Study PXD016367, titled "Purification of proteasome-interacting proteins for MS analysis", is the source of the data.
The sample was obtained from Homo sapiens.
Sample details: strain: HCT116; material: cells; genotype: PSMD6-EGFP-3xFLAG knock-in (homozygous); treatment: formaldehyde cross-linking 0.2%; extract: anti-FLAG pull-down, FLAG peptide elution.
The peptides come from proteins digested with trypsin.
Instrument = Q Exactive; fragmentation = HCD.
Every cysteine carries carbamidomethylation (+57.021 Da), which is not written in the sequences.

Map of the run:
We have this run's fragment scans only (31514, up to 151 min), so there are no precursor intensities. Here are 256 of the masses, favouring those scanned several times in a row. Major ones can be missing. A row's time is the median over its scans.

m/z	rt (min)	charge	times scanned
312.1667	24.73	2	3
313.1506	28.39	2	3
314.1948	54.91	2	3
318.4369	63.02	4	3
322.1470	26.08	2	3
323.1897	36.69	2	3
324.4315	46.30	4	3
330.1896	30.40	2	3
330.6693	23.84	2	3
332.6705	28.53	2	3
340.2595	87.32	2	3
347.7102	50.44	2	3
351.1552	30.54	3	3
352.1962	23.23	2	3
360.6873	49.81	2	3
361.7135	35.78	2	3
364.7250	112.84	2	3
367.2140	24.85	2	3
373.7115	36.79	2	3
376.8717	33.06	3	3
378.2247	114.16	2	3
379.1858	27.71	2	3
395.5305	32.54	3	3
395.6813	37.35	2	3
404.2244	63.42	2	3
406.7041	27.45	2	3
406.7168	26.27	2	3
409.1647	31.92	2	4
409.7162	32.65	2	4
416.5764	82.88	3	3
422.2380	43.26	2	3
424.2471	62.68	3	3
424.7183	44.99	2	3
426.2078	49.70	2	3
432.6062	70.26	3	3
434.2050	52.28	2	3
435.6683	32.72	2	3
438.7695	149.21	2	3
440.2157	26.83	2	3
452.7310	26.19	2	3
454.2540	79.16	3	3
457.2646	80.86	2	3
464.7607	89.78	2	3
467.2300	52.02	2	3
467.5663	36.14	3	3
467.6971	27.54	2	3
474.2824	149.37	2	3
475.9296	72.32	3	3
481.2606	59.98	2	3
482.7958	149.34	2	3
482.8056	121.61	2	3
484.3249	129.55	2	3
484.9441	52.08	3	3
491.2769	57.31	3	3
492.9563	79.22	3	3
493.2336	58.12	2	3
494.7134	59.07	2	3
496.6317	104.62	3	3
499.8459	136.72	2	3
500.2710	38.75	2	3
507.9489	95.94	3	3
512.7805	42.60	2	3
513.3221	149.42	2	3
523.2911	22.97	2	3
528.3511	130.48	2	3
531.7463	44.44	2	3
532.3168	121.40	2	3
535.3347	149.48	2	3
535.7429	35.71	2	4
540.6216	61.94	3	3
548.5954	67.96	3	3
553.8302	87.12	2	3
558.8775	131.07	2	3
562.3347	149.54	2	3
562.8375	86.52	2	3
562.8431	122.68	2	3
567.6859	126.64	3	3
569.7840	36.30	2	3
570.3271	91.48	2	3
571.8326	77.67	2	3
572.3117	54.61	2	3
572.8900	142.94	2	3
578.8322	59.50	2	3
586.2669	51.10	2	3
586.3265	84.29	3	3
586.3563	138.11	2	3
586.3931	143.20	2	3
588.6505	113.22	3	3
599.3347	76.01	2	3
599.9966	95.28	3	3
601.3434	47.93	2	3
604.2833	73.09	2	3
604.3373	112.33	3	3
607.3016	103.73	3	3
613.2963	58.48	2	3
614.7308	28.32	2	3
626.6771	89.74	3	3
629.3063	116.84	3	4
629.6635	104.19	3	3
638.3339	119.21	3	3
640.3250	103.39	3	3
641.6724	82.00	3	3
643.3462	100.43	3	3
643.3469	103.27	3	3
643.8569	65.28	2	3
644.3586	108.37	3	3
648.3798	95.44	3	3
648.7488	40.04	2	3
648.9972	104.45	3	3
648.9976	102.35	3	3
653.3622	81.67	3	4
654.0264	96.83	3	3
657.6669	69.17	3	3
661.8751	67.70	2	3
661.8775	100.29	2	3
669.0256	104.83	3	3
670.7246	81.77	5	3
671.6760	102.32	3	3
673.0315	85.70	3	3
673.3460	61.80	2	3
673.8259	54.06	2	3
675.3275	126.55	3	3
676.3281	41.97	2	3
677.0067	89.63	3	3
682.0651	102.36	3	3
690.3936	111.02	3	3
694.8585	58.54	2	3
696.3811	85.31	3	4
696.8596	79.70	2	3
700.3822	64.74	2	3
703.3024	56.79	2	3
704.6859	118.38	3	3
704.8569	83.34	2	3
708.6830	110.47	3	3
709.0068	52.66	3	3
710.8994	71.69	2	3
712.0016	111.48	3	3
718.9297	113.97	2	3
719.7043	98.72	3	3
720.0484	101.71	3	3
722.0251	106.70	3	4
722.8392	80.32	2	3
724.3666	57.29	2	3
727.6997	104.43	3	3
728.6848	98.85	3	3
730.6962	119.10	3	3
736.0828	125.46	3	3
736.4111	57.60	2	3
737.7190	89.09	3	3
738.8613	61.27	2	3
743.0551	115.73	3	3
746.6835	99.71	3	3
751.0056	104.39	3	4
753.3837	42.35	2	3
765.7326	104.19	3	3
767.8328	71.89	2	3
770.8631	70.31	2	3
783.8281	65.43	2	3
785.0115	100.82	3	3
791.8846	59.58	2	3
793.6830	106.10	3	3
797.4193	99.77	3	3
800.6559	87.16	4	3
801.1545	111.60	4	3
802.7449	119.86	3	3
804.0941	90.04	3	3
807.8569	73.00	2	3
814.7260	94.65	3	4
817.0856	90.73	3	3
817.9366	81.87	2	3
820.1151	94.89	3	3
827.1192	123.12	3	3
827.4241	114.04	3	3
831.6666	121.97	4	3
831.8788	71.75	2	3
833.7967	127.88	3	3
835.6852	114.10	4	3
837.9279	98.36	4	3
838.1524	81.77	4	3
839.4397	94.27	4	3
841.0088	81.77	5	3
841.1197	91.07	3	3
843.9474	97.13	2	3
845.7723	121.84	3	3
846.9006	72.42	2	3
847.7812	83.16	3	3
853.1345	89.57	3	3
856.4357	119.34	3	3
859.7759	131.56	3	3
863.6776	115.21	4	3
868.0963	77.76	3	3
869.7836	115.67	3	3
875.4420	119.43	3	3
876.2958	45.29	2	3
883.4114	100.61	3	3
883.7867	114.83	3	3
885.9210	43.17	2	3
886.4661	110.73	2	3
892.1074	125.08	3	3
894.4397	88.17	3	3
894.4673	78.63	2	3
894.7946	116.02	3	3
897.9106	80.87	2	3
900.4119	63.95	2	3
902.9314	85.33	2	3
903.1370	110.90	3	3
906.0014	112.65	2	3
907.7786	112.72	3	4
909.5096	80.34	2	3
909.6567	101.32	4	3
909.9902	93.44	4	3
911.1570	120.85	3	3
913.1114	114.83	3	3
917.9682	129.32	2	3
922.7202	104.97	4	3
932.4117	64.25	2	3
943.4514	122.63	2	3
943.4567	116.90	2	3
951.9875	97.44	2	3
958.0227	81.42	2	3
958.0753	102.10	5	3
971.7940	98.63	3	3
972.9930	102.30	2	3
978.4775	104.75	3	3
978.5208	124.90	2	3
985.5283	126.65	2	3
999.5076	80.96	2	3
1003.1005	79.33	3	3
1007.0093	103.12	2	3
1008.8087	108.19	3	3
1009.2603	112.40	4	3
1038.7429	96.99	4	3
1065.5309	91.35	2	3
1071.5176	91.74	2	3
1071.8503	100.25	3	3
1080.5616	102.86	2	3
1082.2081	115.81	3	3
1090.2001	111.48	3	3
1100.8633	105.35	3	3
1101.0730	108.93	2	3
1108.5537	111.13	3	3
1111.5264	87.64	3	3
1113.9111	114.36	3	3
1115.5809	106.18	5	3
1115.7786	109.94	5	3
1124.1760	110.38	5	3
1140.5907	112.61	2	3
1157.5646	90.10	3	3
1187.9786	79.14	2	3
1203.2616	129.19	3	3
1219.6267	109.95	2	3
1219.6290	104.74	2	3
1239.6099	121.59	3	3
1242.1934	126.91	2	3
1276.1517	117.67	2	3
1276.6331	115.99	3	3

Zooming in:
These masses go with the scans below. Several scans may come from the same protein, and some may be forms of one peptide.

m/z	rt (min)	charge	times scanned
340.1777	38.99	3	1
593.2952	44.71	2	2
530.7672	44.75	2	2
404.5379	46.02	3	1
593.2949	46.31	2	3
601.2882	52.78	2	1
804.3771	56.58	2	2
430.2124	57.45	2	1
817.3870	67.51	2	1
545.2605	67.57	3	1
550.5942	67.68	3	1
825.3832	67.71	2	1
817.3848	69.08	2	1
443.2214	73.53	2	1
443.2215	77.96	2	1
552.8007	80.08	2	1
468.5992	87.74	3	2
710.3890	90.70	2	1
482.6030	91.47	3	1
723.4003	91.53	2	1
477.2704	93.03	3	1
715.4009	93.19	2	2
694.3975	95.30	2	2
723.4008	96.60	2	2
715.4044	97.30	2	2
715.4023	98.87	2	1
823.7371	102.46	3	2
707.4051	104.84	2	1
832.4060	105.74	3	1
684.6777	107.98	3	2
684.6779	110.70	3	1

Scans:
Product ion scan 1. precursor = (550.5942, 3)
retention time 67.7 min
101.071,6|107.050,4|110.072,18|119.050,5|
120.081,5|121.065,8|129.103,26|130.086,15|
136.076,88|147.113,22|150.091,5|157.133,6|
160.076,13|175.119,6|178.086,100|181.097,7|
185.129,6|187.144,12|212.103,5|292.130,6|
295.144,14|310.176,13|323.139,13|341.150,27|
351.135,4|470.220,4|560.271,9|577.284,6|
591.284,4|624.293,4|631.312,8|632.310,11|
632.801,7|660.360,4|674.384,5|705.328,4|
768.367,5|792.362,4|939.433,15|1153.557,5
Best hit: (ac)-YYQTIGNHASYYK
ID confidence: strong
Alternatives: none
Marked peaks: 101.071 [imm(Q)] | 110.072 [imm(H)] | 129.103 [y1-H2O] | 130.086 [y1-NH3] | 136.076 [imm(Y)] | 147.113 [y1] | 178.086 [a1] | 292.130 [YQ internal] | 310.176 [y2] | 341.150 [a2] | 351.135 [b2-H2O] | 470.220 [y8^2] | 560.271 [y4] | 577.284 [y10^2] | 631.312 [y5] | 632.310 [y11-H2O^2] | 632.801 [y11-NH3^2] | 939.433 [y8] | 1153.557 [y10]

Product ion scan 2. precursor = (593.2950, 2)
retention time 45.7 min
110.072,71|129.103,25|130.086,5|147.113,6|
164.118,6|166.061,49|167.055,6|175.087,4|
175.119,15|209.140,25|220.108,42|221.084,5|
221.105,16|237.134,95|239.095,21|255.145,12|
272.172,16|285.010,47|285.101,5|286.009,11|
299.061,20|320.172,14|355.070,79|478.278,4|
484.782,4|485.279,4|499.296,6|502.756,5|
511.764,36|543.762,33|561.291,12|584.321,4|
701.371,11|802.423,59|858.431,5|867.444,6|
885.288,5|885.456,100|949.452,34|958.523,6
Best hit: VHM(ox)TW(ox)VQPR
ID confidence: strong
Alternatives: none
Marked peaks: 110.072 [imm(H)] | 175.119 [y1] | 209.140 [a2] | 237.134 [b2] | 255.145 [y2-NH3] | 272.172 [y2] | 285.101 [HM(ox) internal] | 320.172 [b3-CH4SO] | 499.296 [y4] | 511.764 [y8-CH4SO^2] | 543.762 [y8^2] | 701.371 [y5] | 802.423 [y6] | 885.456 [y7-CH4SO] | 949.452 [y7]

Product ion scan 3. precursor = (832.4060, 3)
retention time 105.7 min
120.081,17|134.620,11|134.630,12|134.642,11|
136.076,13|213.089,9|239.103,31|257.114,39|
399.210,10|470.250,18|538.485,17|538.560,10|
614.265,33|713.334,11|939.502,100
Best hit: (+26)-ETIEDVEEMLNNLPGVTSVHSR
ID confidence: weak
Alternatives: none
Marked peaks: 239.103 [b2-H2O] | 257.114 [b2] | 399.210 [y3] | 470.250 [y9^2] | 614.265 [b5] | 713.334 [b6] | 939.502 [y9]

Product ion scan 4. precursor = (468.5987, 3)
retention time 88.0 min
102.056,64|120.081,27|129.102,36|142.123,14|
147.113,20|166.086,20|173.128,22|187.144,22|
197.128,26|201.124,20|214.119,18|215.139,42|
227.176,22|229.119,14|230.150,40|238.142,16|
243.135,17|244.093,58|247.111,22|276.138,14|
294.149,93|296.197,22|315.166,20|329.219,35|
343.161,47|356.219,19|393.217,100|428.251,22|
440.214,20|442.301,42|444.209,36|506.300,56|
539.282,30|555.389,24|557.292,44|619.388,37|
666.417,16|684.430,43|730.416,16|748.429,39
Best hit: ITVNEVELLVM(ox)K
ID confidence: very strong
Alternatives: none
Marked peaks: 102.056 [imm(E)] | 129.102 [y1-H2O] | 147.113 [y1] | 173.128 [TV-CO internal] | 187.144 [a2] | 197.128 [b2-H2O] | 201.124 [TV internal] | 214.119 [VN internal] | 215.139 [b2] | 227.176 [LL internal] | 229.119 [EV internal] | 230.150 [y2-CH4SO] | 243.135 [EL internal] | 244.093 [NE internal] | 247.111 [VM(ox) internal] | 276.138 [y2-H2O] | 294.149 [y2] | 296.197 [b3-H2O] | 315.166 [TVN internal] | 329.219 [y3-CH4SO] | 343.161 [VNE internal] | 356.219 [ELL internal] | 393.217 [y3] | 428.251 [b4] | 442.301 [y4-CH4SO] | 444.209 [TVNE internal] | 506.300 [y4] | 539.282 [b5-H2O] | 555.389 [y5-CH4SO] | 557.292 [b5] | 619.388 [y5] | 684.430 [y6-CH4SO] | 730.416 [y6-H2O] | 748.429 [y6]

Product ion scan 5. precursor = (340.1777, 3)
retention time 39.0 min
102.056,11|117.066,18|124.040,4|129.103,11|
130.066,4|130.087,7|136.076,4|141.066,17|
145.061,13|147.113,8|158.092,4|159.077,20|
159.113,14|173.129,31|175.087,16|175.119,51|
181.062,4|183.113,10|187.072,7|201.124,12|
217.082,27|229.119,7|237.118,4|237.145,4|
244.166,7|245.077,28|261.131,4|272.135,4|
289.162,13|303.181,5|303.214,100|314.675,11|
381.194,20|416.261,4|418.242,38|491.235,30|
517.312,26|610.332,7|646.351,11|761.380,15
Best hit: GSIDEVDKR
ID confidence: very strong
Alternatives: none
Marked peaks: 102.056 [imm(E)] | 117.066 [a2] | 145.061 [b2] | 158.092 [y1-NH3] | 173.129 [SI-CO internal] | 175.119 [y1] | 183.113 [SI-H2O internal] | 201.124 [SI internal] | 217.082 [DE-CO internal] | 229.119 [ID internal] | 245.077 [DE internal] | 303.214 [y2] | 314.675 [y5-H2O^2] | 381.194 [y6^2] | 418.242 [y3] | 517.312 [y4] | 646.351 [y5] | 761.380 [y6]

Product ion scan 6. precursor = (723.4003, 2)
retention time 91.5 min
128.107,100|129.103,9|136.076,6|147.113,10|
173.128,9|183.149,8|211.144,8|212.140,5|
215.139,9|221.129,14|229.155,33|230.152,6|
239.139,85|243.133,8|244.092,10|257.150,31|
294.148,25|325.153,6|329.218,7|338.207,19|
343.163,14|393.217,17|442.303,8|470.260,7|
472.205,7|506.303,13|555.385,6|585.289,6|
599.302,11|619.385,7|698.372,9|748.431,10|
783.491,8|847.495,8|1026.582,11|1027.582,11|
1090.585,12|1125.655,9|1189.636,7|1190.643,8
Compared with scan 4, this peptide measures about 42.01 Da heavier. Recurring here: that scan's y1, y2, y3, y4, y5 and y6. Shifted by that mass: that scan's b2 to 257.150, b4 to 470.260, b5 to 599.302.
Best hit: (ac)-ITVNEVELLVM(ox)K
ID confidence: strong
Alternatives: none
Marked peaks: 128.107 [a1] | 129.103 [y1-H2O] | 147.113 [y1] | 215.139 [EL-CO internal] | 229.155 [a2] | 230.152 [y2-CH4SO] | 239.139 [b2-H2O] | 243.133 [EL internal] | 244.092 [NE internal] | 257.150 [b2] | 294.148 [y2] | 325.153 [VNE-H2O internal] | 329.218 [y3-CH4SO] | 338.207 [b3-H2O] | 343.163 [VNE internal] | 393.217 [y3] | 442.303 [y4-CH4SO] | 470.260 [b4] | 472.205 [NEVE internal] | 506.303 [y4] | 555.385 [y5-CH4SO] | 599.302 [b5] | 619.385 [y5] | 698.372 [b6] | 748.431 [y6] | 847.495 [y7] | 1026.582 [y9-CH4SO] | 1027.582 [y9-CH4SO isotope] | 1090.585 [y9] | 1125.655 [y10-CH4SO]

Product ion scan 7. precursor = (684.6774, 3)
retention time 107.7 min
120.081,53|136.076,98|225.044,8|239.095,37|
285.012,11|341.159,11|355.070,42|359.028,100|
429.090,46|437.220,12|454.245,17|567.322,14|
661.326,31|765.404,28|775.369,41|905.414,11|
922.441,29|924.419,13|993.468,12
Best hit: (+26)-QWLIDTLYAFNSGNVER
ID confidence: weak
Alternatives: none
Marked peaks: 120.081 [imm(F)] | 136.076 [imm(Y)] | 341.159 [b2] | 437.220 [b3-NH3] | 454.245 [b3] | 567.322 [b4] | 661.326 [y6] | 765.404 [b6-H2O] | 775.369 [y7] | 905.414 [y8-NH3] | 922.441 [y8] | 993.468 [y9]

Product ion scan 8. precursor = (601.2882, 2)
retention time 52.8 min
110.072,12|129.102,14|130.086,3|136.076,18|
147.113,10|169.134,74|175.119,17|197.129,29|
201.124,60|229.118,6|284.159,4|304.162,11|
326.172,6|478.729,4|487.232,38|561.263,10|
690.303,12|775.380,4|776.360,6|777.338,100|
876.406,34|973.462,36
Best hit: DLPVSEQQ(deam)ER
ID confidence: weak
Alternatives: DLPVSEQ(deam)QER (weak)
Marked peaks (best match): 169.134 [PV-CO internal] | 175.119 [y1] | 197.129 [PV internal] | 201.124 [a2] | 229.118 [b2] | 284.159 [PVS internal] | 304.162 [y2] | 326.172 [b3] | 487.232 [y8^2] | 561.263 [y4] | 690.303 [y5] | 777.338 [y6] | 876.406 [y7] | 973.462 [y8]

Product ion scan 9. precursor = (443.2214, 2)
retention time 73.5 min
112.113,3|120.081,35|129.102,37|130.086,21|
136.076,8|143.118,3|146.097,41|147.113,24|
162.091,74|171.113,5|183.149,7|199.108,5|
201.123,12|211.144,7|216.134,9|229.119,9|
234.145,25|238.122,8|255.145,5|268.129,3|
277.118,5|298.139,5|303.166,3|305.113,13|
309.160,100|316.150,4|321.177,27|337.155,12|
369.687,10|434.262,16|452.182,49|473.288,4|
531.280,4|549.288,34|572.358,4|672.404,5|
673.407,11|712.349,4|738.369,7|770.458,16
Best hit: (+26)-FYDLSSK
ID confidence: strong
Alternatives: none
Marked peaks: 120.081 [imm(F)] | 129.102 [y1-H2O] | 130.086 [y1-NH3] | 136.076 [imm(Y)] | 146.097 [a1] | 147.113 [y1] | 201.123 [LS internal] | 216.134 [y2-H2O] | 229.119 [DL internal] | 234.145 [y2] | 298.139 [DLS-H2O internal] | 303.166 [y3-H2O] | 309.160 [a2] | 316.150 [DLS internal] | 321.177 [y3] | 337.155 [b2] | 434.262 [y4] | 452.182 [b3] | 531.280 [y5-H2O] | 549.288 [y5] | 712.349 [y6]

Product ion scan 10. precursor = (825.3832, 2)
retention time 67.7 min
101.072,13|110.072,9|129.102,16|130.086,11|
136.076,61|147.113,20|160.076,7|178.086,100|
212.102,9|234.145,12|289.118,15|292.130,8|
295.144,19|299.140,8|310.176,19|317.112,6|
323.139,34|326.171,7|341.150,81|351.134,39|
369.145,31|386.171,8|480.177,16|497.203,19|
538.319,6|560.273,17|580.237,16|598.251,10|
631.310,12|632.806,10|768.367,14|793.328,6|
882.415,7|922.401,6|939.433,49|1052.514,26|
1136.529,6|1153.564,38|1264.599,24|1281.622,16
Same neutral mass as scan 1, in a different charge state and at about the same time. The peaks in common include scan 1's y1, y2, y4, y5, y8 and y10.
Best hit: (ac)-YYQTIGNHASYYK
ID confidence: moderate
Alternatives: none
Marked peaks: 101.072 [imm(Q)] | 110.072 [imm(H)] | 129.102 [y1-H2O] | 130.086 [y1-NH3] | 136.076 [imm(Y)] | 147.113 [y1] | 178.086 [a1] | 292.130 [YQ internal] | 310.176 [y2] | 341.150 [a2] | 351.134 [b2-H2O] | 369.145 [b2] | 480.177 [b3-NH3] | 497.203 [b3] | 560.273 [y4] | 580.237 [b4-H2O] | 598.251 [b4] | 631.310 [y5] | 632.806 [y11-NH3^2] | 922.401 [y8-NH3] | 939.433 [y8] | 1052.514 [y9] | 1136.529 [y10-NH3] | 1153.564 [y10] | 1264.599 [y11-NH3] | 1281.622 [y11]

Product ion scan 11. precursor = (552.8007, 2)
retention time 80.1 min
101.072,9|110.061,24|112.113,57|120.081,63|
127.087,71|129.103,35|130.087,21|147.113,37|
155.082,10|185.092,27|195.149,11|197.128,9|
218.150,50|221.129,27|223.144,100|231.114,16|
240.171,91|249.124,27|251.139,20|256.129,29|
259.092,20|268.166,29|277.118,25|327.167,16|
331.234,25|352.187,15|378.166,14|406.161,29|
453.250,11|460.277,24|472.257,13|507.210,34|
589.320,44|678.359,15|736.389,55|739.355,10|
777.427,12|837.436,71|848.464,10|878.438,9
Best hit: (+26)-QLTFEEIAK
ID confidence: moderate
Alternatives: none
Marked peaks: 101.072 [imm(Q)] | 120.081 [imm(F)] | 127.087 [a1] | 129.103 [y1-H2O] | 130.087 [y1-NH3] | 147.113 [y1] | 155.082 [b1] | 218.150 [y2] | 221.129 [TF-CO internal] | 231.114 [TF-H2O internal] | 240.171 [a2] | 249.124 [TF internal] | 251.139 [b2-NH3] | 259.092 [EE internal] | 268.166 [b2] | 277.118 [FE internal] | 331.234 [y3] | 352.187 [b3-NH3] | 378.166 [TFE internal] | 406.161 [FEE internal] | 460.277 [y4] | 507.210 [TFEE internal] | 589.320 [y5] | 736.389 [y6] | 837.436 [y7]

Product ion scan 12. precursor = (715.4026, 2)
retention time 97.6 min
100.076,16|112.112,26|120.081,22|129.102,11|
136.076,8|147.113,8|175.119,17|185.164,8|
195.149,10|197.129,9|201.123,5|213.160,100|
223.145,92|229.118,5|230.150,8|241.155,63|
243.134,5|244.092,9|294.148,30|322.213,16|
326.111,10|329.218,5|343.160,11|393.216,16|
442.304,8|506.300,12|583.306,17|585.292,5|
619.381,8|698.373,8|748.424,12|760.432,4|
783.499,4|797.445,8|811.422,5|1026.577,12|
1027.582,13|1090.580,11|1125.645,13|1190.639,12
Compared with scan 4, the neutral mass is about 26.02 Da heavier. Shared peaks include that scan's y1, y2, y3, y4, y5 and y6. Shifted by that mass: that scan's b2 to 241.155, b5 to 583.306.
Best hit: (+26)-ITVNEVELLVM(ox)K
ID confidence: strong
Alternatives: none
Marked peaks: 112.112 [a1] | 129.102 [y1-H2O] | 147.113 [y1] | 201.123 [TV internal] | 213.160 [a2] | 223.145 [b2-H2O] | 229.118 [EV internal] | 230.150 [y2-CH4SO] | 241.155 [b2] | 243.134 [EL internal] | 244.092 [NE internal] | 294.148 [y2] | 322.213 [b3-H2O] | 329.218 [y3-CH4SO] | 343.160 [VNE internal] | 393.216 [y3] | 442.304 [y4-CH4SO] | 506.300 [y4] | 583.306 [b5] | 619.381 [y5] | 748.424 [y6] | 783.499 [y7-CH4SO] | 811.422 [b7] | 1026.577 [y9-CH4SO] | 1027.582 [y9-CH4SO isotope] | 1090.580 [y9] | 1125.645 [y10-CH4SO]

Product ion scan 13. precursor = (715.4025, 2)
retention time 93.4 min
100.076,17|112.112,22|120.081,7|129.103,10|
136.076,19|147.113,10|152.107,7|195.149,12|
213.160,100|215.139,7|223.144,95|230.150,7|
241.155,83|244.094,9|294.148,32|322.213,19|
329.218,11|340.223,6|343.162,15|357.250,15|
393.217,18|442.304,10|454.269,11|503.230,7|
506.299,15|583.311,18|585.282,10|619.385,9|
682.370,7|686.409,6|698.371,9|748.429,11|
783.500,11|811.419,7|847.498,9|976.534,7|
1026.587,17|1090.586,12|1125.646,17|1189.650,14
The same precursor as scan 12, but 4 min earlier. The peaks in common include scan 12's b7, y1, y2, y3, y4, y5, y6 and y9.
Best hit: (+26)-ITVNEVELLVM(ox)K
ID confidence: strong
Alternatives: none
Marked peaks: 112.112 [a1] | 129.103 [y1-H2O] | 147.113 [y1] | 213.160 [a2] | 223.144 [b2-H2O] | 230.150 [y2-CH4SO] | 241.155 [b2] | 244.094 [NE internal] | 294.148 [y2] | 322.213 [b3-H2O] | 329.218 [y3-CH4SO] | 340.223 [b3] | 343.162 [VNE internal] | 393.217 [y3] | 442.304 [y4-CH4SO] | 454.269 [b4] | 506.299 [y4] | 583.311 [b5] | 619.385 [y5] | 682.370 [b6] | 748.429 [y6] | 783.500 [y7-CH4SO] | 811.419 [b7] | 847.498 [y7] | 976.534 [y8] | 1026.587 [y9-CH4SO] | 1090.586 [y9] | 1125.646 [y10-CH4SO] | 1189.650 [y10]

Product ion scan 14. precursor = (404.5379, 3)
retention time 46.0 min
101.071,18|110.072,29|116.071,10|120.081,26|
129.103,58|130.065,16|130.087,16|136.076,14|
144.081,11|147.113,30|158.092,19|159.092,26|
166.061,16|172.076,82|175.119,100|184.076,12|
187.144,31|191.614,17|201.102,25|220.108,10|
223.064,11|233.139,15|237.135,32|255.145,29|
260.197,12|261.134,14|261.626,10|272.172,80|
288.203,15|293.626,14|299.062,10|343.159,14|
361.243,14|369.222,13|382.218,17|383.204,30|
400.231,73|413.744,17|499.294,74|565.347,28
Best hit: (ac)-VHM(ox)TWVQPR
ID confidence: very weak
Alternatives: (ac)-VHMTW(ox)VQPR (very weak)
Marked peaks (best match): 101.071 [imm(Q)] | 110.072 [imm(H)] | 158.092 [y1-NH3] | 159.092 [imm(W)] | 175.119 [y1] | 255.145 [y2-NH3] | 261.134 [b2-H2O] | 272.172 [y2] | 382.218 [y3-H2O] | 383.204 [y3-NH3] | 400.231 [y3] | 499.294 [y4]

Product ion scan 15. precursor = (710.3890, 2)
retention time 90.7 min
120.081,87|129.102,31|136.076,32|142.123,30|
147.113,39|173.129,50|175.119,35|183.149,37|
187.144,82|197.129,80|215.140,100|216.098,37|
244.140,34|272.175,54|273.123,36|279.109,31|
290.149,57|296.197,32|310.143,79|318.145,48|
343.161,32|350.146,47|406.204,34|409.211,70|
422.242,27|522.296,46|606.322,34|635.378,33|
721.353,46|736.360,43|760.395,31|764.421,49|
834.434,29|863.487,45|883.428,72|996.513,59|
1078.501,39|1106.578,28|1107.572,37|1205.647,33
Against scan 4, this peptide measures about 15.99 Da heavier. The peaks in common include scan 4's b2 and y1. Moved by the same mass: scan 4's y2 to 310.143, y3 to 409.211, y4 to 522.296, y5 to 635.378, y6 to 764.421.
Best hit: ITVNEVELLVM(diox)K
ID confidence: strong
Alternatives: none
Marked peaks: 129.102 [y1-H2O] | 147.113 [y1] | 187.144 [a2] | 197.129 [b2-H2O] | 215.140 [b2] | 296.197 [b3-H2O] | 310.143 [y2] | 343.161 [VNE internal] | 409.211 [y3] | 522.296 [y4] | 635.378 [y5] | 764.421 [y6] | 863.487 [y7] | 1106.578 [y9] | 1107.572 [y9 isotope] | 1205.647 [y10]

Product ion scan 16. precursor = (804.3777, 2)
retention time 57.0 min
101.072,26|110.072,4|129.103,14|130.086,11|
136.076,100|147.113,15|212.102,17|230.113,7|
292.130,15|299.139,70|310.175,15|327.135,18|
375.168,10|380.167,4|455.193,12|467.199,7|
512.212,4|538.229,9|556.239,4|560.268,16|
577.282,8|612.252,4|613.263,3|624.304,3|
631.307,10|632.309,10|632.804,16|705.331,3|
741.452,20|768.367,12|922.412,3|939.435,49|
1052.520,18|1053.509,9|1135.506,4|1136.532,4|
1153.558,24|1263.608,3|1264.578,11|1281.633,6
Relative to scan 1, this peptide measures about 42.02 Da lighter. Recurring here: scan 1's y1, y2, y4, y5, y8, y10 and y10^2.
Best hit: YYQTIGNHASYYK
ID confidence: very strong
Alternatives: none
Marked peaks: 101.072 [imm(Q)] | 110.072 [imm(H)] | 129.103 [y1-H2O] | 130.086 [y1-NH3] | 136.076 [imm(Y)] | 147.113 [y1] | 212.102 [QT-H2O internal] | 230.113 [QT internal] | 292.130 [YQ internal] | 299.139 [a2] | 310.175 [y2] | 327.135 [b2] | 380.167 [GNHA internal] | 455.193 [b3] | 538.229 [b4-H2O] | 556.239 [b4] | 560.268 [y4] | 577.282 [y10^2] | 631.307 [y5] | 632.309 [y11-H2O^2] | 632.804 [y11-NH3^2] | 768.367 [y6] | 922.412 [y8-NH3] | 939.435 [y8] | 1052.520 [y9] | 1135.506 [b10] | 1136.532 [y10-NH3] | 1153.558 [y10] | 1263.608 [y11-H2O] | 1264.578 [y11-NH3] | 1281.633 [y11]

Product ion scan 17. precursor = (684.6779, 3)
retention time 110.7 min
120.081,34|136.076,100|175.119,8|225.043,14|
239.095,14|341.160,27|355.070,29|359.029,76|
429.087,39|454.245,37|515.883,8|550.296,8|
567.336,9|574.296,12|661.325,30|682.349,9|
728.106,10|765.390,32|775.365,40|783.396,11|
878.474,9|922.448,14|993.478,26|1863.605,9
Best hit: (+26)-QWLIDTLYAFNSGNVER
ID confidence: strong
Alternatives: none
Marked peaks: 120.081 [imm(F)] | 136.076 [imm(Y)] | 175.119 [y1] | 341.160 [b2] | 454.245 [b3] | 550.296 [b4-NH3] | 567.336 [b4] | 574.296 [y5] | 661.325 [y6] | 682.349 [b5] | 765.390 [b6-H2O] | 775.365 [y7] | 783.396 [b6] | 878.474 [b7-H2O] | 922.448 [y8] | 993.478 [y9]

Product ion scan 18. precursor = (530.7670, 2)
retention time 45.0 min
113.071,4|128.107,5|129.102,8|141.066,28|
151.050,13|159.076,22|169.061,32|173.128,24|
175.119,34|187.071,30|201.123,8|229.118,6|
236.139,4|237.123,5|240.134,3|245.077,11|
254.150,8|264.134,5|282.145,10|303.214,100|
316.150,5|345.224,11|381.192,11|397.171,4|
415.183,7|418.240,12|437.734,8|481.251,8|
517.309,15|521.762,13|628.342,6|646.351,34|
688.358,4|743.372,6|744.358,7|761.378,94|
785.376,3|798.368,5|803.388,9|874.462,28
Relative to scan 5, the neutral mass is about 42.01 Da heavier. Shared peaks include that scan's y1, y2, y3, y4, y5, y6 and y6^2. Shifted by that mass: that scan's b2 to 187.071.
Best hit: (ac)-GSIDEVDKR
ID confidence: strong
Alternatives: none
Marked peaks: 159.076 [a2] | 169.061 [b2-H2O] | 173.128 [SI-CO internal] | 175.119 [y1] | 187.071 [b2] | 201.123 [SI internal] | 229.118 [ID internal] | 245.077 [DE internal] | 282.145 [b3-H2O] | 303.214 [y2] | 316.150 [SID internal] | 381.192 [y6^2] | 397.171 [b4-H2O] | 415.183 [b4] | 418.240 [y3] | 437.734 [y7^2] | 481.251 [y8^2] | 517.309 [y4] | 521.762 [precursor-H2O^2] | 628.342 [y5-H2O] | 646.351 [y5] | 743.372 [y6-H2O] | 744.358 [y6-NH3] | 761.378 [y6] | 874.462 [y7]

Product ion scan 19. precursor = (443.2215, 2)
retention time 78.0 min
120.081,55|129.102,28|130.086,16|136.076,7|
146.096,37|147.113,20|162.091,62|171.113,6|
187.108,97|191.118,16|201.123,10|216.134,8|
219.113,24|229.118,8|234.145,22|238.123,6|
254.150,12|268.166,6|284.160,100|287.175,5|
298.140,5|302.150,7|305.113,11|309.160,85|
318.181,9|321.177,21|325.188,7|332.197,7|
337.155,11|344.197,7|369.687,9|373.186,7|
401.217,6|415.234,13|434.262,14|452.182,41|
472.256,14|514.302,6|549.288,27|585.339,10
Same precursor as scan 9, but 4 min later. Recurring here: scan 9's b2, b3, y1, y2, y3, y4 and y5.
Best hit: (+26)-FYDLSSK
ID confidence: strong
Alternatives: none
Marked peaks: 120.081 [imm(F)] | 129.102 [y1-H2O] | 130.086 [y1-NH3] | 136.076 [imm(Y)] | 146.096 [a1] | 147.113 [y1] | 201.123 [LS internal] | 216.134 [y2-H2O] | 229.118 [DL internal] | 234.145 [y2] | 309.160 [a2] | 321.177 [y3] | 337.155 [b2] | 434.262 [y4] | 452.182 [b3] | 549.288 [y5]

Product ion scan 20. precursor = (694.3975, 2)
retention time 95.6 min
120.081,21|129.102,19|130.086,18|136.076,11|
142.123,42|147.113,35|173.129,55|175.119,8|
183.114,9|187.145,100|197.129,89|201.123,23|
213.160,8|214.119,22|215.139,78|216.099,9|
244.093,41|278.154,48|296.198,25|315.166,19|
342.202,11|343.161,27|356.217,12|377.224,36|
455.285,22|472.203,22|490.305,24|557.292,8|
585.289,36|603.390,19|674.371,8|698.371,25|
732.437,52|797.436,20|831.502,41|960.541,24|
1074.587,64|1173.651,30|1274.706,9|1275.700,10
Against scan 4, this peptide measures about 15.99 Da lighter. Shared peaks include scan 4's b2, b5 and y1. Moved by the same mass: that scan's y2 to 278.154, y3 to 377.224, y4 to 490.305, y5 to 603.390, y6 to 732.437.
Best hit: ITVNEVELLVMK
ID confidence: very strong
Alternatives: none
Marked peaks: 129.102 [y1-H2O] | 130.086 [y1-NH3] | 147.113 [y1] | 173.129 [TV-CO internal] | 183.114 [TV-H2O internal] | 187.145 [a2] | 197.129 [b2-H2O] | 201.123 [TV internal] | 213.160 [LV internal] | 214.119 [VN internal] | 215.139 [b2] | 216.099 [NE-CO internal] | 244.093 [NE internal] | 278.154 [y2] | 296.198 [b3-H2O] | 315.166 [TVN internal] | 342.202 [VEL internal] | 343.161 [VNE internal] | 356.217 [ELL internal] | 377.224 [y3] | 455.285 [VELL internal] | 472.203 [NEVE internal] | 490.305 [y4] | 557.292 [b5] | 603.390 [y5] | 732.437 [y6] | 831.502 [y7] | 960.541 [y8] | 1074.587 [y9] | 1173.651 [y10] | 1274.706 [y11] | 1275.700 [y11 isotope]

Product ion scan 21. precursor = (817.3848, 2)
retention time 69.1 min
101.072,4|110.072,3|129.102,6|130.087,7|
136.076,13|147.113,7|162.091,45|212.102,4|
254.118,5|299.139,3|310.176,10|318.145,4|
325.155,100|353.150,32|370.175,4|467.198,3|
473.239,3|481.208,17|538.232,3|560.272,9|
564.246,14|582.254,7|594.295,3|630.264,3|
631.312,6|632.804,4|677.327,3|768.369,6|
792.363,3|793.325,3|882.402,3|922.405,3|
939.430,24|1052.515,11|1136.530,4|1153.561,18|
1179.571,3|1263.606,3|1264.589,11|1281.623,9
Against scan 16, this peptide measures about 26.01 Da heavier. Shared peaks include that scan's y2, y4, y5, y6, y8, y9, y10 and y11. Shifted by that mass: scan 16's b2 to 353.150, b3 to 481.208, b4 to 582.254.
Best hit: (+26)-YYQTIGNHASYYK
ID confidence: strong
Alternatives: none
Marked peaks: 101.072 [imm(Q)] | 110.072 [imm(H)] | 129.102 [y1-H2O] | 130.087 [y1-NH3] | 136.076 [imm(Y)] | 147.113 [y1] | 162.091 [a1] | 310.176 [y2] | 325.155 [a2] | 353.150 [b2] | 473.239 [y3] | 481.208 [b3] | 560.272 [y4] | 564.246 [b4-H2O] | 582.254 [b4] | 631.312 [y5] | 632.804 [y11-NH3^2] | 677.327 [b5-H2O] | 768.369 [y6] | 882.402 [y7] | 922.405 [y8-NH3] | 939.430 [y8] | 1052.515 [y9] | 1136.530 [y10-NH3] | 1153.561 [y10] | 1263.606 [y11-H2O] | 1264.589 [y11-NH3] | 1281.623 [y11]

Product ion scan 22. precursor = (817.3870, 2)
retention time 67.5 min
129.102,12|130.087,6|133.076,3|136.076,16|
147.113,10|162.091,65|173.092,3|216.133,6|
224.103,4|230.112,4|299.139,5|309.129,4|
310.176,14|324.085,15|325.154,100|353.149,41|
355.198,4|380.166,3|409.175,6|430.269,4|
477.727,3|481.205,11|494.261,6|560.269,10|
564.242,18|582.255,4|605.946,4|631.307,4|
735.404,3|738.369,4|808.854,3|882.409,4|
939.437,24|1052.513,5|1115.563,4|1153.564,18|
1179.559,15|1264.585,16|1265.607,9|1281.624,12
The same precursor as scan 21, but 2 min earlier. Recurring here: scan 21's y2, y4, y5, y7, y8, y9, y10 and y11.
Best hit: (+26)-YYQTIGNHASYYK
ID confidence: moderate
Alternatives: none
Marked peaks: 129.102 [y1-H2O] | 130.087 [y1-NH3] | 136.076 [imm(Y)] | 147.113 [y1] | 162.091 [a1] | 230.112 [QT internal] | 309.129 [GNH internal] | 310.176 [y2] | 325.154 [a2] | 353.149 [b2] | 380.166 [GNHA internal] | 481.205 [b3] | 560.269 [y4] | 564.242 [b4-H2O] | 582.255 [b4] | 631.307 [y5] | 882.409 [y7] | 939.437 [y8] | 1052.513 [y9] | 1153.564 [y10] | 1264.585 [y11-NH3] | 1281.624 [y11]

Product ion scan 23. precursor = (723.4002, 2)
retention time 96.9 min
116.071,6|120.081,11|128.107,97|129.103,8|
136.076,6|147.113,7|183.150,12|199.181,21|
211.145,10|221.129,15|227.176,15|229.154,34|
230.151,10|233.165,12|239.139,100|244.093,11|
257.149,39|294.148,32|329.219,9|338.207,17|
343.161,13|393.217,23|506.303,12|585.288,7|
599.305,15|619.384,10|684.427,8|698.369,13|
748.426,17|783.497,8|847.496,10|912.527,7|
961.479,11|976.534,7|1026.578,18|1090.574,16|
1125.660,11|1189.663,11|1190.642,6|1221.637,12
The same precursor as scan 6, but 5 min later. The peaks in common include scan 6's y1, y2, y3, y4, y5, y6, y7 and y9.
Best hit: (ac)-ITVNEVELLVM(ox)K
ID confidence: strong
Alternatives: none
Marked peaks: 128.107 [a1] | 129.103 [y1-H2O] | 147.113 [y1] | 199.181 [LL-CO internal] | 227.176 [LL internal] | 229.154 [a2] | 230.151 [y2-CH4SO] | 239.139 [b2-H2O] | 244.093 [NE internal] | 257.149 [b2] | 294.148 [y2] | 329.219 [y3-CH4SO] | 338.207 [b3-H2O] | 343.161 [VNE internal] | 393.217 [y3] | 506.303 [y4] | 599.305 [b5] | 619.384 [y5] | 684.427 [y6-CH4SO] | 698.369 [b6] | 748.426 [y6] | 783.497 [y7-CH4SO] | 847.496 [y7] | 976.534 [y8] | 1026.578 [y9-CH4SO] | 1090.574 [y9] | 1189.663 [y10]

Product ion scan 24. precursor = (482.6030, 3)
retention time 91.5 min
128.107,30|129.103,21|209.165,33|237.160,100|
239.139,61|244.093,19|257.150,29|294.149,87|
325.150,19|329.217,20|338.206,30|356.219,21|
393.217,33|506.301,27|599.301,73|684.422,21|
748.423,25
Same neutral mass as scan 6, in a different charge state and at about the same time. Shared peaks include scan 6's b2, b5, y2, y3, y4 and y6.
Best hit: (ac)-ITVNEVELLVM(ox)K
ID confidence: strong
Alternatives: none
Marked peaks: 128.107 [a1] | 129.103 [y1-H2O] | 239.139 [b2-H2O] | 244.093 [NE internal] | 257.150 [b2] | 294.149 [y2] | 329.217 [y3-CH4SO] | 338.206 [b3-H2O] | 356.219 [b3] | 393.217 [y3] | 506.301 [y4] | 599.301 [b5] | 748.423 [y6]

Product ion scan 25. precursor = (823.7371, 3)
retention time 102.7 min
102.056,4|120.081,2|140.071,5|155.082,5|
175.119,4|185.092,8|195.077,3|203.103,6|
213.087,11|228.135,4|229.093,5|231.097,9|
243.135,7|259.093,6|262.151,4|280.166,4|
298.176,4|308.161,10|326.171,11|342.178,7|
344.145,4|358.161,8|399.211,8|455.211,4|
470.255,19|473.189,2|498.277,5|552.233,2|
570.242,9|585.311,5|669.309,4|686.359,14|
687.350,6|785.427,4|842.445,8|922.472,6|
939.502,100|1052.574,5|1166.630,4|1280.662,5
Best hit: ETIEDVEEMLNNLPGVTSVHSR
ID confidence: very strong
Alternatives: none
Marked peaks: 102.056 [a1] | 155.082 [PG internal] | 175.119 [y1] | 203.103 [a2] | 213.087 [b2-H2O] | 228.135 [LN internal] | 229.093 [NN internal] | 231.097 [b2] | 243.135 [IE internal] | 259.093 [EE internal] | 262.151 [y2] | 326.171 [b3-H2O] | 342.178 [LNN internal] | 344.145 [EDV internal] | 358.161 [IED internal] | 399.211 [y3] | 455.211 [b4-H2O] | 470.255 [y9^2] | 473.189 [EDVE internal] | 498.277 [y4] | 570.242 [b5-H2O] | 585.311 [y5] | 669.309 [b6-H2O] | 686.359 [y6] | 785.427 [y7] | 842.445 [y8] | 922.472 [y9-NH3] | 939.502 [y9] | 1166.630 [y11] | 1280.662 [y12]

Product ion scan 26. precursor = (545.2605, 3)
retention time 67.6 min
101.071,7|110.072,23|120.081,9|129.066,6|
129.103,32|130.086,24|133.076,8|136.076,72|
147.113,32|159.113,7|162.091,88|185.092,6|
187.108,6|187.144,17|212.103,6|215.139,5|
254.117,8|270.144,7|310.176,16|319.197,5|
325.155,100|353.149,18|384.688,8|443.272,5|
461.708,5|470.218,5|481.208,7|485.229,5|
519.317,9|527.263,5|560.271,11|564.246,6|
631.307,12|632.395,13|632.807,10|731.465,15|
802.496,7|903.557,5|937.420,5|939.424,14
Same neutral mass as scan 21, at another charge, but 2 min earlier. The peaks in common include that scan's b2, b3, y1, y2, y4, y5 and y8.
Best hit: (+26)-YYQTIGNHASYYK
ID confidence: strong
Alternatives: none
Marked peaks: 101.071 [imm(Q)] | 110.072 [imm(H)] | 129.103 [y1-H2O] | 130.086 [y1-NH3] | 136.076 [imm(Y)] | 147.113 [y1] | 162.091 [a1] | 187.144 [TI-CO internal] | 215.139 [TI internal] | 310.176 [y2] | 325.155 [a2] | 353.149 [b2] | 384.688 [y6^2] | 461.708 [y8-NH3^2] | 470.218 [y8^2] | 481.208 [b3] | 560.271 [y4] | 564.246 [b4-H2O] | 631.307 [y5] | 632.807 [y11-NH3^2] | 939.424 [y8]

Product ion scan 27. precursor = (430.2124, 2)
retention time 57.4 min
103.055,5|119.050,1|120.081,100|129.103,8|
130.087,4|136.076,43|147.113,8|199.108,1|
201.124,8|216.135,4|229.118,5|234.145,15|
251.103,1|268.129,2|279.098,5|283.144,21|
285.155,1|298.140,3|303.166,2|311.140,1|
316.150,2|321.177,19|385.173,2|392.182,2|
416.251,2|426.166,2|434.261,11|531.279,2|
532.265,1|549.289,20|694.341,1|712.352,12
Compared with scan 9, this peptide measures about 26.02 Da lighter. Recurring here: scan 9's y1, y2, y3, y4, y5 and y6. Shifted by that mass: that scan's b2 to 311.140, b3 to 426.166.
Best hit: FYDLSSK
ID confidence: very strong
Alternatives: none
Marked peaks: 120.081 [imm(F)] | 129.103 [y1-H2O] | 130.087 [y1-NH3] | 136.076 [imm(Y)] | 147.113 [y1] | 201.124 [LS internal] | 216.135 [y2-H2O] | 229.118 [DL internal] | 234.145 [y2] | 251.103 [YD-CO internal] | 279.098 [YD internal] | 283.144 [a2] | 298.140 [DLS-H2O internal] | 303.166 [y3-H2O] | 311.140 [b2] | 316.150 [DLS internal] | 321.177 [y3] | 392.182 [YDL internal] | 416.251 [y4-H2O] | 426.166 [b3] | 434.261 [y4] | 531.279 [y5-H2O] | 532.265 [y5-NH3] | 549.289 [y5] | 694.341 [y6-H2O] | 712.352 [y6]

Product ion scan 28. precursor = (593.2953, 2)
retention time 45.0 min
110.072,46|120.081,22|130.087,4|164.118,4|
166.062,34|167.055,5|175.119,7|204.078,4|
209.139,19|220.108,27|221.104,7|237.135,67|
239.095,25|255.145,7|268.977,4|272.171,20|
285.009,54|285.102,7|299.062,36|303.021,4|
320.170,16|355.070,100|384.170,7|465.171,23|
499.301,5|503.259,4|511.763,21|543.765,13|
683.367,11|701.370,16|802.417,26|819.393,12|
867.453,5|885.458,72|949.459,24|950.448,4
Same precursor as scan 2. Shared peaks include scan 2's b2, y1, y2, y4, y5, y6, y7 and y8^2.
Best hit: VHM(ox)TW(ox)VQPR
ID confidence: strong
Alternatives: none
Marked peaks: 110.072 [imm(H)] | 175.119 [y1] | 209.139 [a2] | 237.135 [b2] | 255.145 [y2-NH3] | 272.171 [y2] | 320.170 [b3-CH4SO] | 384.170 [b3] | 499.301 [y4] | 511.763 [y8-CH4SO^2] | 543.765 [y8^2] | 701.370 [y5] | 802.417 [y6] | 885.458 [y7-CH4SO] | 949.459 [y7]

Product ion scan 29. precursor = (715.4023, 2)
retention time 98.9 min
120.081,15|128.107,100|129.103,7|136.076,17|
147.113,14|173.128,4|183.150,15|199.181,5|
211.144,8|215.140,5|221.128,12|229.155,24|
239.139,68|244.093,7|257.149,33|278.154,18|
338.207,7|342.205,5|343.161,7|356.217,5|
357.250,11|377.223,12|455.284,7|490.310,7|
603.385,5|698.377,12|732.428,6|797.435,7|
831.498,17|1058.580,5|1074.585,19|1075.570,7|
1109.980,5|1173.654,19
Relative to scan 23, the neutral mass is about 16.00 Da lighter. Recurring here: that scan's b2, b6 and y1. Moved by the same mass: scan 23's y2 to 278.154, y3 to 377.223, y4 to 490.310, y5 to 603.385, y6 to 732.428.
Best hit: (ac)-ITVNEVELLVMK
ID confidence: strong
Alternatives: none
Marked peaks: 128.107 [a1] | 129.103 [y1-H2O] | 147.113 [y1] | 229.155 [a2] | 239.139 [b2-H2O] | 244.093 [NE internal] | 257.149 [b2] | 278.154 [y2] | 338.207 [b3-H2O] | 342.205 [VEL internal] | 343.161 [VNE internal] | 356.217 [b3] | 377.223 [y3] | 455.284 [VELL internal] | 490.310 [y4] | 603.385 [y5] | 698.377 [b6] | 732.428 [y6] | 831.498 [y7] | 1074.585 [y9] | 1173.654 [y10]

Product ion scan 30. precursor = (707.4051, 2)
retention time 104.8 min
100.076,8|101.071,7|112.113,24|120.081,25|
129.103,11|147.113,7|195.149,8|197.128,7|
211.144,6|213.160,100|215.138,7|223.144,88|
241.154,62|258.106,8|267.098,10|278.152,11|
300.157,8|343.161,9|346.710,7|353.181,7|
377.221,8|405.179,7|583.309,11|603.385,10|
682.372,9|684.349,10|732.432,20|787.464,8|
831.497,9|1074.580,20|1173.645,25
Relative to scan 13, this peptide measures about 15.99 Da lighter. Recurring here: that scan's b2, b5, b6 and y1. Shifted by that mass: scan 13's y2 to 278.152, y3 to 377.221, y5 to 603.385, y6 to 732.432, y7 to 831.497.
Best hit: (+26)-ITVNEVELLVMK
ID confidence: strong
Alternatives: none
Marked peaks: 112.113 [a1] | 129.103 [y1-H2O] | 147.113 [y1] | 213.160 [a2] | 223.144 [b2-H2O] | 241.154 [b2] | 278.152 [y2] | 343.161 [VNE internal] | 377.221 [y3] | 583.309 [b5] | 603.385 [y5] | 682.372 [b6] | 732.432 [y6] | 831.497 [y7] | 1074.580 [y9] | 1173.645 [y10]

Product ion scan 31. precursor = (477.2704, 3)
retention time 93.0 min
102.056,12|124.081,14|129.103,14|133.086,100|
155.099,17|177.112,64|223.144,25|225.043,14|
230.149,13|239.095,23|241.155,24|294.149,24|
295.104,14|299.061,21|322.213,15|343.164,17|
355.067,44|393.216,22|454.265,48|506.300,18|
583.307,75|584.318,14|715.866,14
Same neutral mass as scan 13, in a different charge state and at about the same time. Recurring here: scan 13's b2, b4, b5, y2, y3 and y4.
Best hit: (+26)-ITVNEVELLVM(ox)K
ID confidence: strong
Alternatives: none
Marked peaks: 102.056 [imm(E)] | 129.103 [y1-H2O] | 223.144 [b2-H2O] | 230.149 [y2-CH4SO] | 241.155 [b2] | 294.149 [y2] | 322.213 [b3-H2O] | 343.164 [VNE internal] | 393.216 [y3] | 454.265 [b4] | 506.300 [y4] | 583.307 [b5]

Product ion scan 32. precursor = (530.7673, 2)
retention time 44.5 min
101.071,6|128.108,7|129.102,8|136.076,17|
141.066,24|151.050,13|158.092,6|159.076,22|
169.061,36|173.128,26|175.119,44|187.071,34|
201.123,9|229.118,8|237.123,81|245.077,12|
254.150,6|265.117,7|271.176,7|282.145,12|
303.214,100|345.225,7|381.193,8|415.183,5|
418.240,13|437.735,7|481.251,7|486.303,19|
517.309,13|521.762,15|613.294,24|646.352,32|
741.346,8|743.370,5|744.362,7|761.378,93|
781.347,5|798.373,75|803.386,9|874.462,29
The same precursor as scan 18. Shared peaks include that scan's y3, y4, y5, y6, y6^2, y7, y7^2 and y8^2.
Best hit: (ac)-GSIDEVDKR
ID confidence: strong
Alternatives: none
Marked peaks: 158.092 [y1-NH3] | 159.076 [a2] | 169.061 [b2-H2O] | 173.128 [SI-CO internal] | 175.119 [y1] | 187.071 [b2] | 201.123 [SI internal] | 229.118 [ID internal] | 245.077 [DE internal] | 282.145 [b3-H2O] | 303.214 [y2] | 381.193 [y6^2] | 415.183 [b4] | 418.240 [y3] | 437.735 [y7^2] | 481.251 [y8^2] | 517.309 [y4] | 521.762 [precursor-H2O^2] | 646.352 [y5] | 743.370 [y6-H2O] | 761.378 [y6] | 874.462 [y7]

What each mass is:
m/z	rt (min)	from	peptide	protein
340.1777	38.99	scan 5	GSIDEVDKR	PSMD13
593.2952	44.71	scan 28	VHM(ox)TW(ox)VQPR	PSMD13
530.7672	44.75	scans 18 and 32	(ac)-GSIDEVDKR	PSMD13
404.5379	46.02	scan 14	(ac)-VHM(ox)TWVQPR (only a guess)	PSMD13, if the peptide is right
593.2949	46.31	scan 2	VHM(ox)TW(ox)VQPR	PSMD13
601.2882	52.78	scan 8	DLPVSEQQ(deam)ER (site uncertain)	PSMD13
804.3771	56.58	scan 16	YYQTIGNHASYYK	PSMD13
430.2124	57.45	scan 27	FYDLSSK	PSMD13
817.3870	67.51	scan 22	(+26)-YYQTIGNHASYYK (uncertain)	PSMD13, if the peptide is right
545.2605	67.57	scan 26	(+26)-YYQTIGNHASYYK	PSMD13
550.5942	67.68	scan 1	(ac)-YYQTIGNHASYYK	PSMD13
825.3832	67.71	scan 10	(ac)-YYQTIGNHASYYK (uncertain)	PSMD13, if the peptide is right
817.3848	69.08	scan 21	(+26)-YYQTIGNHASYYK	PSMD13
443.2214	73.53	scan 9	(+26)-FYDLSSK	PSMD13
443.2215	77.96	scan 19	(+26)-FYDLSSK	PSMD13
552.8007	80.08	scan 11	(+26)-QLTFEEIAK (uncertain)	PSMD13, if the peptide is right
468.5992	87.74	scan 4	ITVNEVELLVM(ox)K	PSMD13
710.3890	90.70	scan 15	ITVNEVELLVM(diox)K	PSMD13
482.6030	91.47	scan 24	(ac)-ITVNEVELLVM(ox)K	PSMD13
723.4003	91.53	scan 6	(ac)-ITVNEVELLVM(ox)K	PSMD13
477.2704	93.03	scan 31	(+26)-ITVNEVELLVM(ox)K	PSMD13
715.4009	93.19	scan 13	(+26)-ITVNEVELLVM(ox)K	PSMD13
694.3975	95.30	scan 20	ITVNEVELLVMK	PSMD13
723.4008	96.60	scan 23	(ac)-ITVNEVELLVM(ox)K	PSMD13
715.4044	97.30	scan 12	(+26)-ITVNEVELLVM(ox)K	PSMD13
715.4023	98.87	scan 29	(ac)-ITVNEVELLVMK	PSMD13
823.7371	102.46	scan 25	ETIEDVEEMLNNLPGVTSVHSR	PSMD13
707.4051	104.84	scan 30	(+26)-ITVNEVELLVMK	PSMD13
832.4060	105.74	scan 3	(+26)-ETIEDVEEMLNNLPGVTSVHSR (only a guess)	PSMD13, if the peptide is right
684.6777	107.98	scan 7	(+26)-QWLIDTLYAFNSGNVER (only a guess)	PSMD13, if the peptide is right
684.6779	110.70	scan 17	(+26)-QWLIDTLYAFNSGNVER	PSMD13

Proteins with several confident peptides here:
- Scans 1, 2, 4, 5, 6, 8, 9, 12, 13, 15, 16, 17, 18, 19, 20, 21, 23, 24, 25, 26, 27, 28, 29, 30, 31 and 32: 8 peptides of 26S proteasome non-ATPase regulatory subunit 13 (PSMD13, Q9UNM6). These scans cover residues 133-174, 187-196, 231-247, 302-313 and 322-339 of its 376 residues. Scans 3, 7, 10, 11, 14 and 22 may belong here too.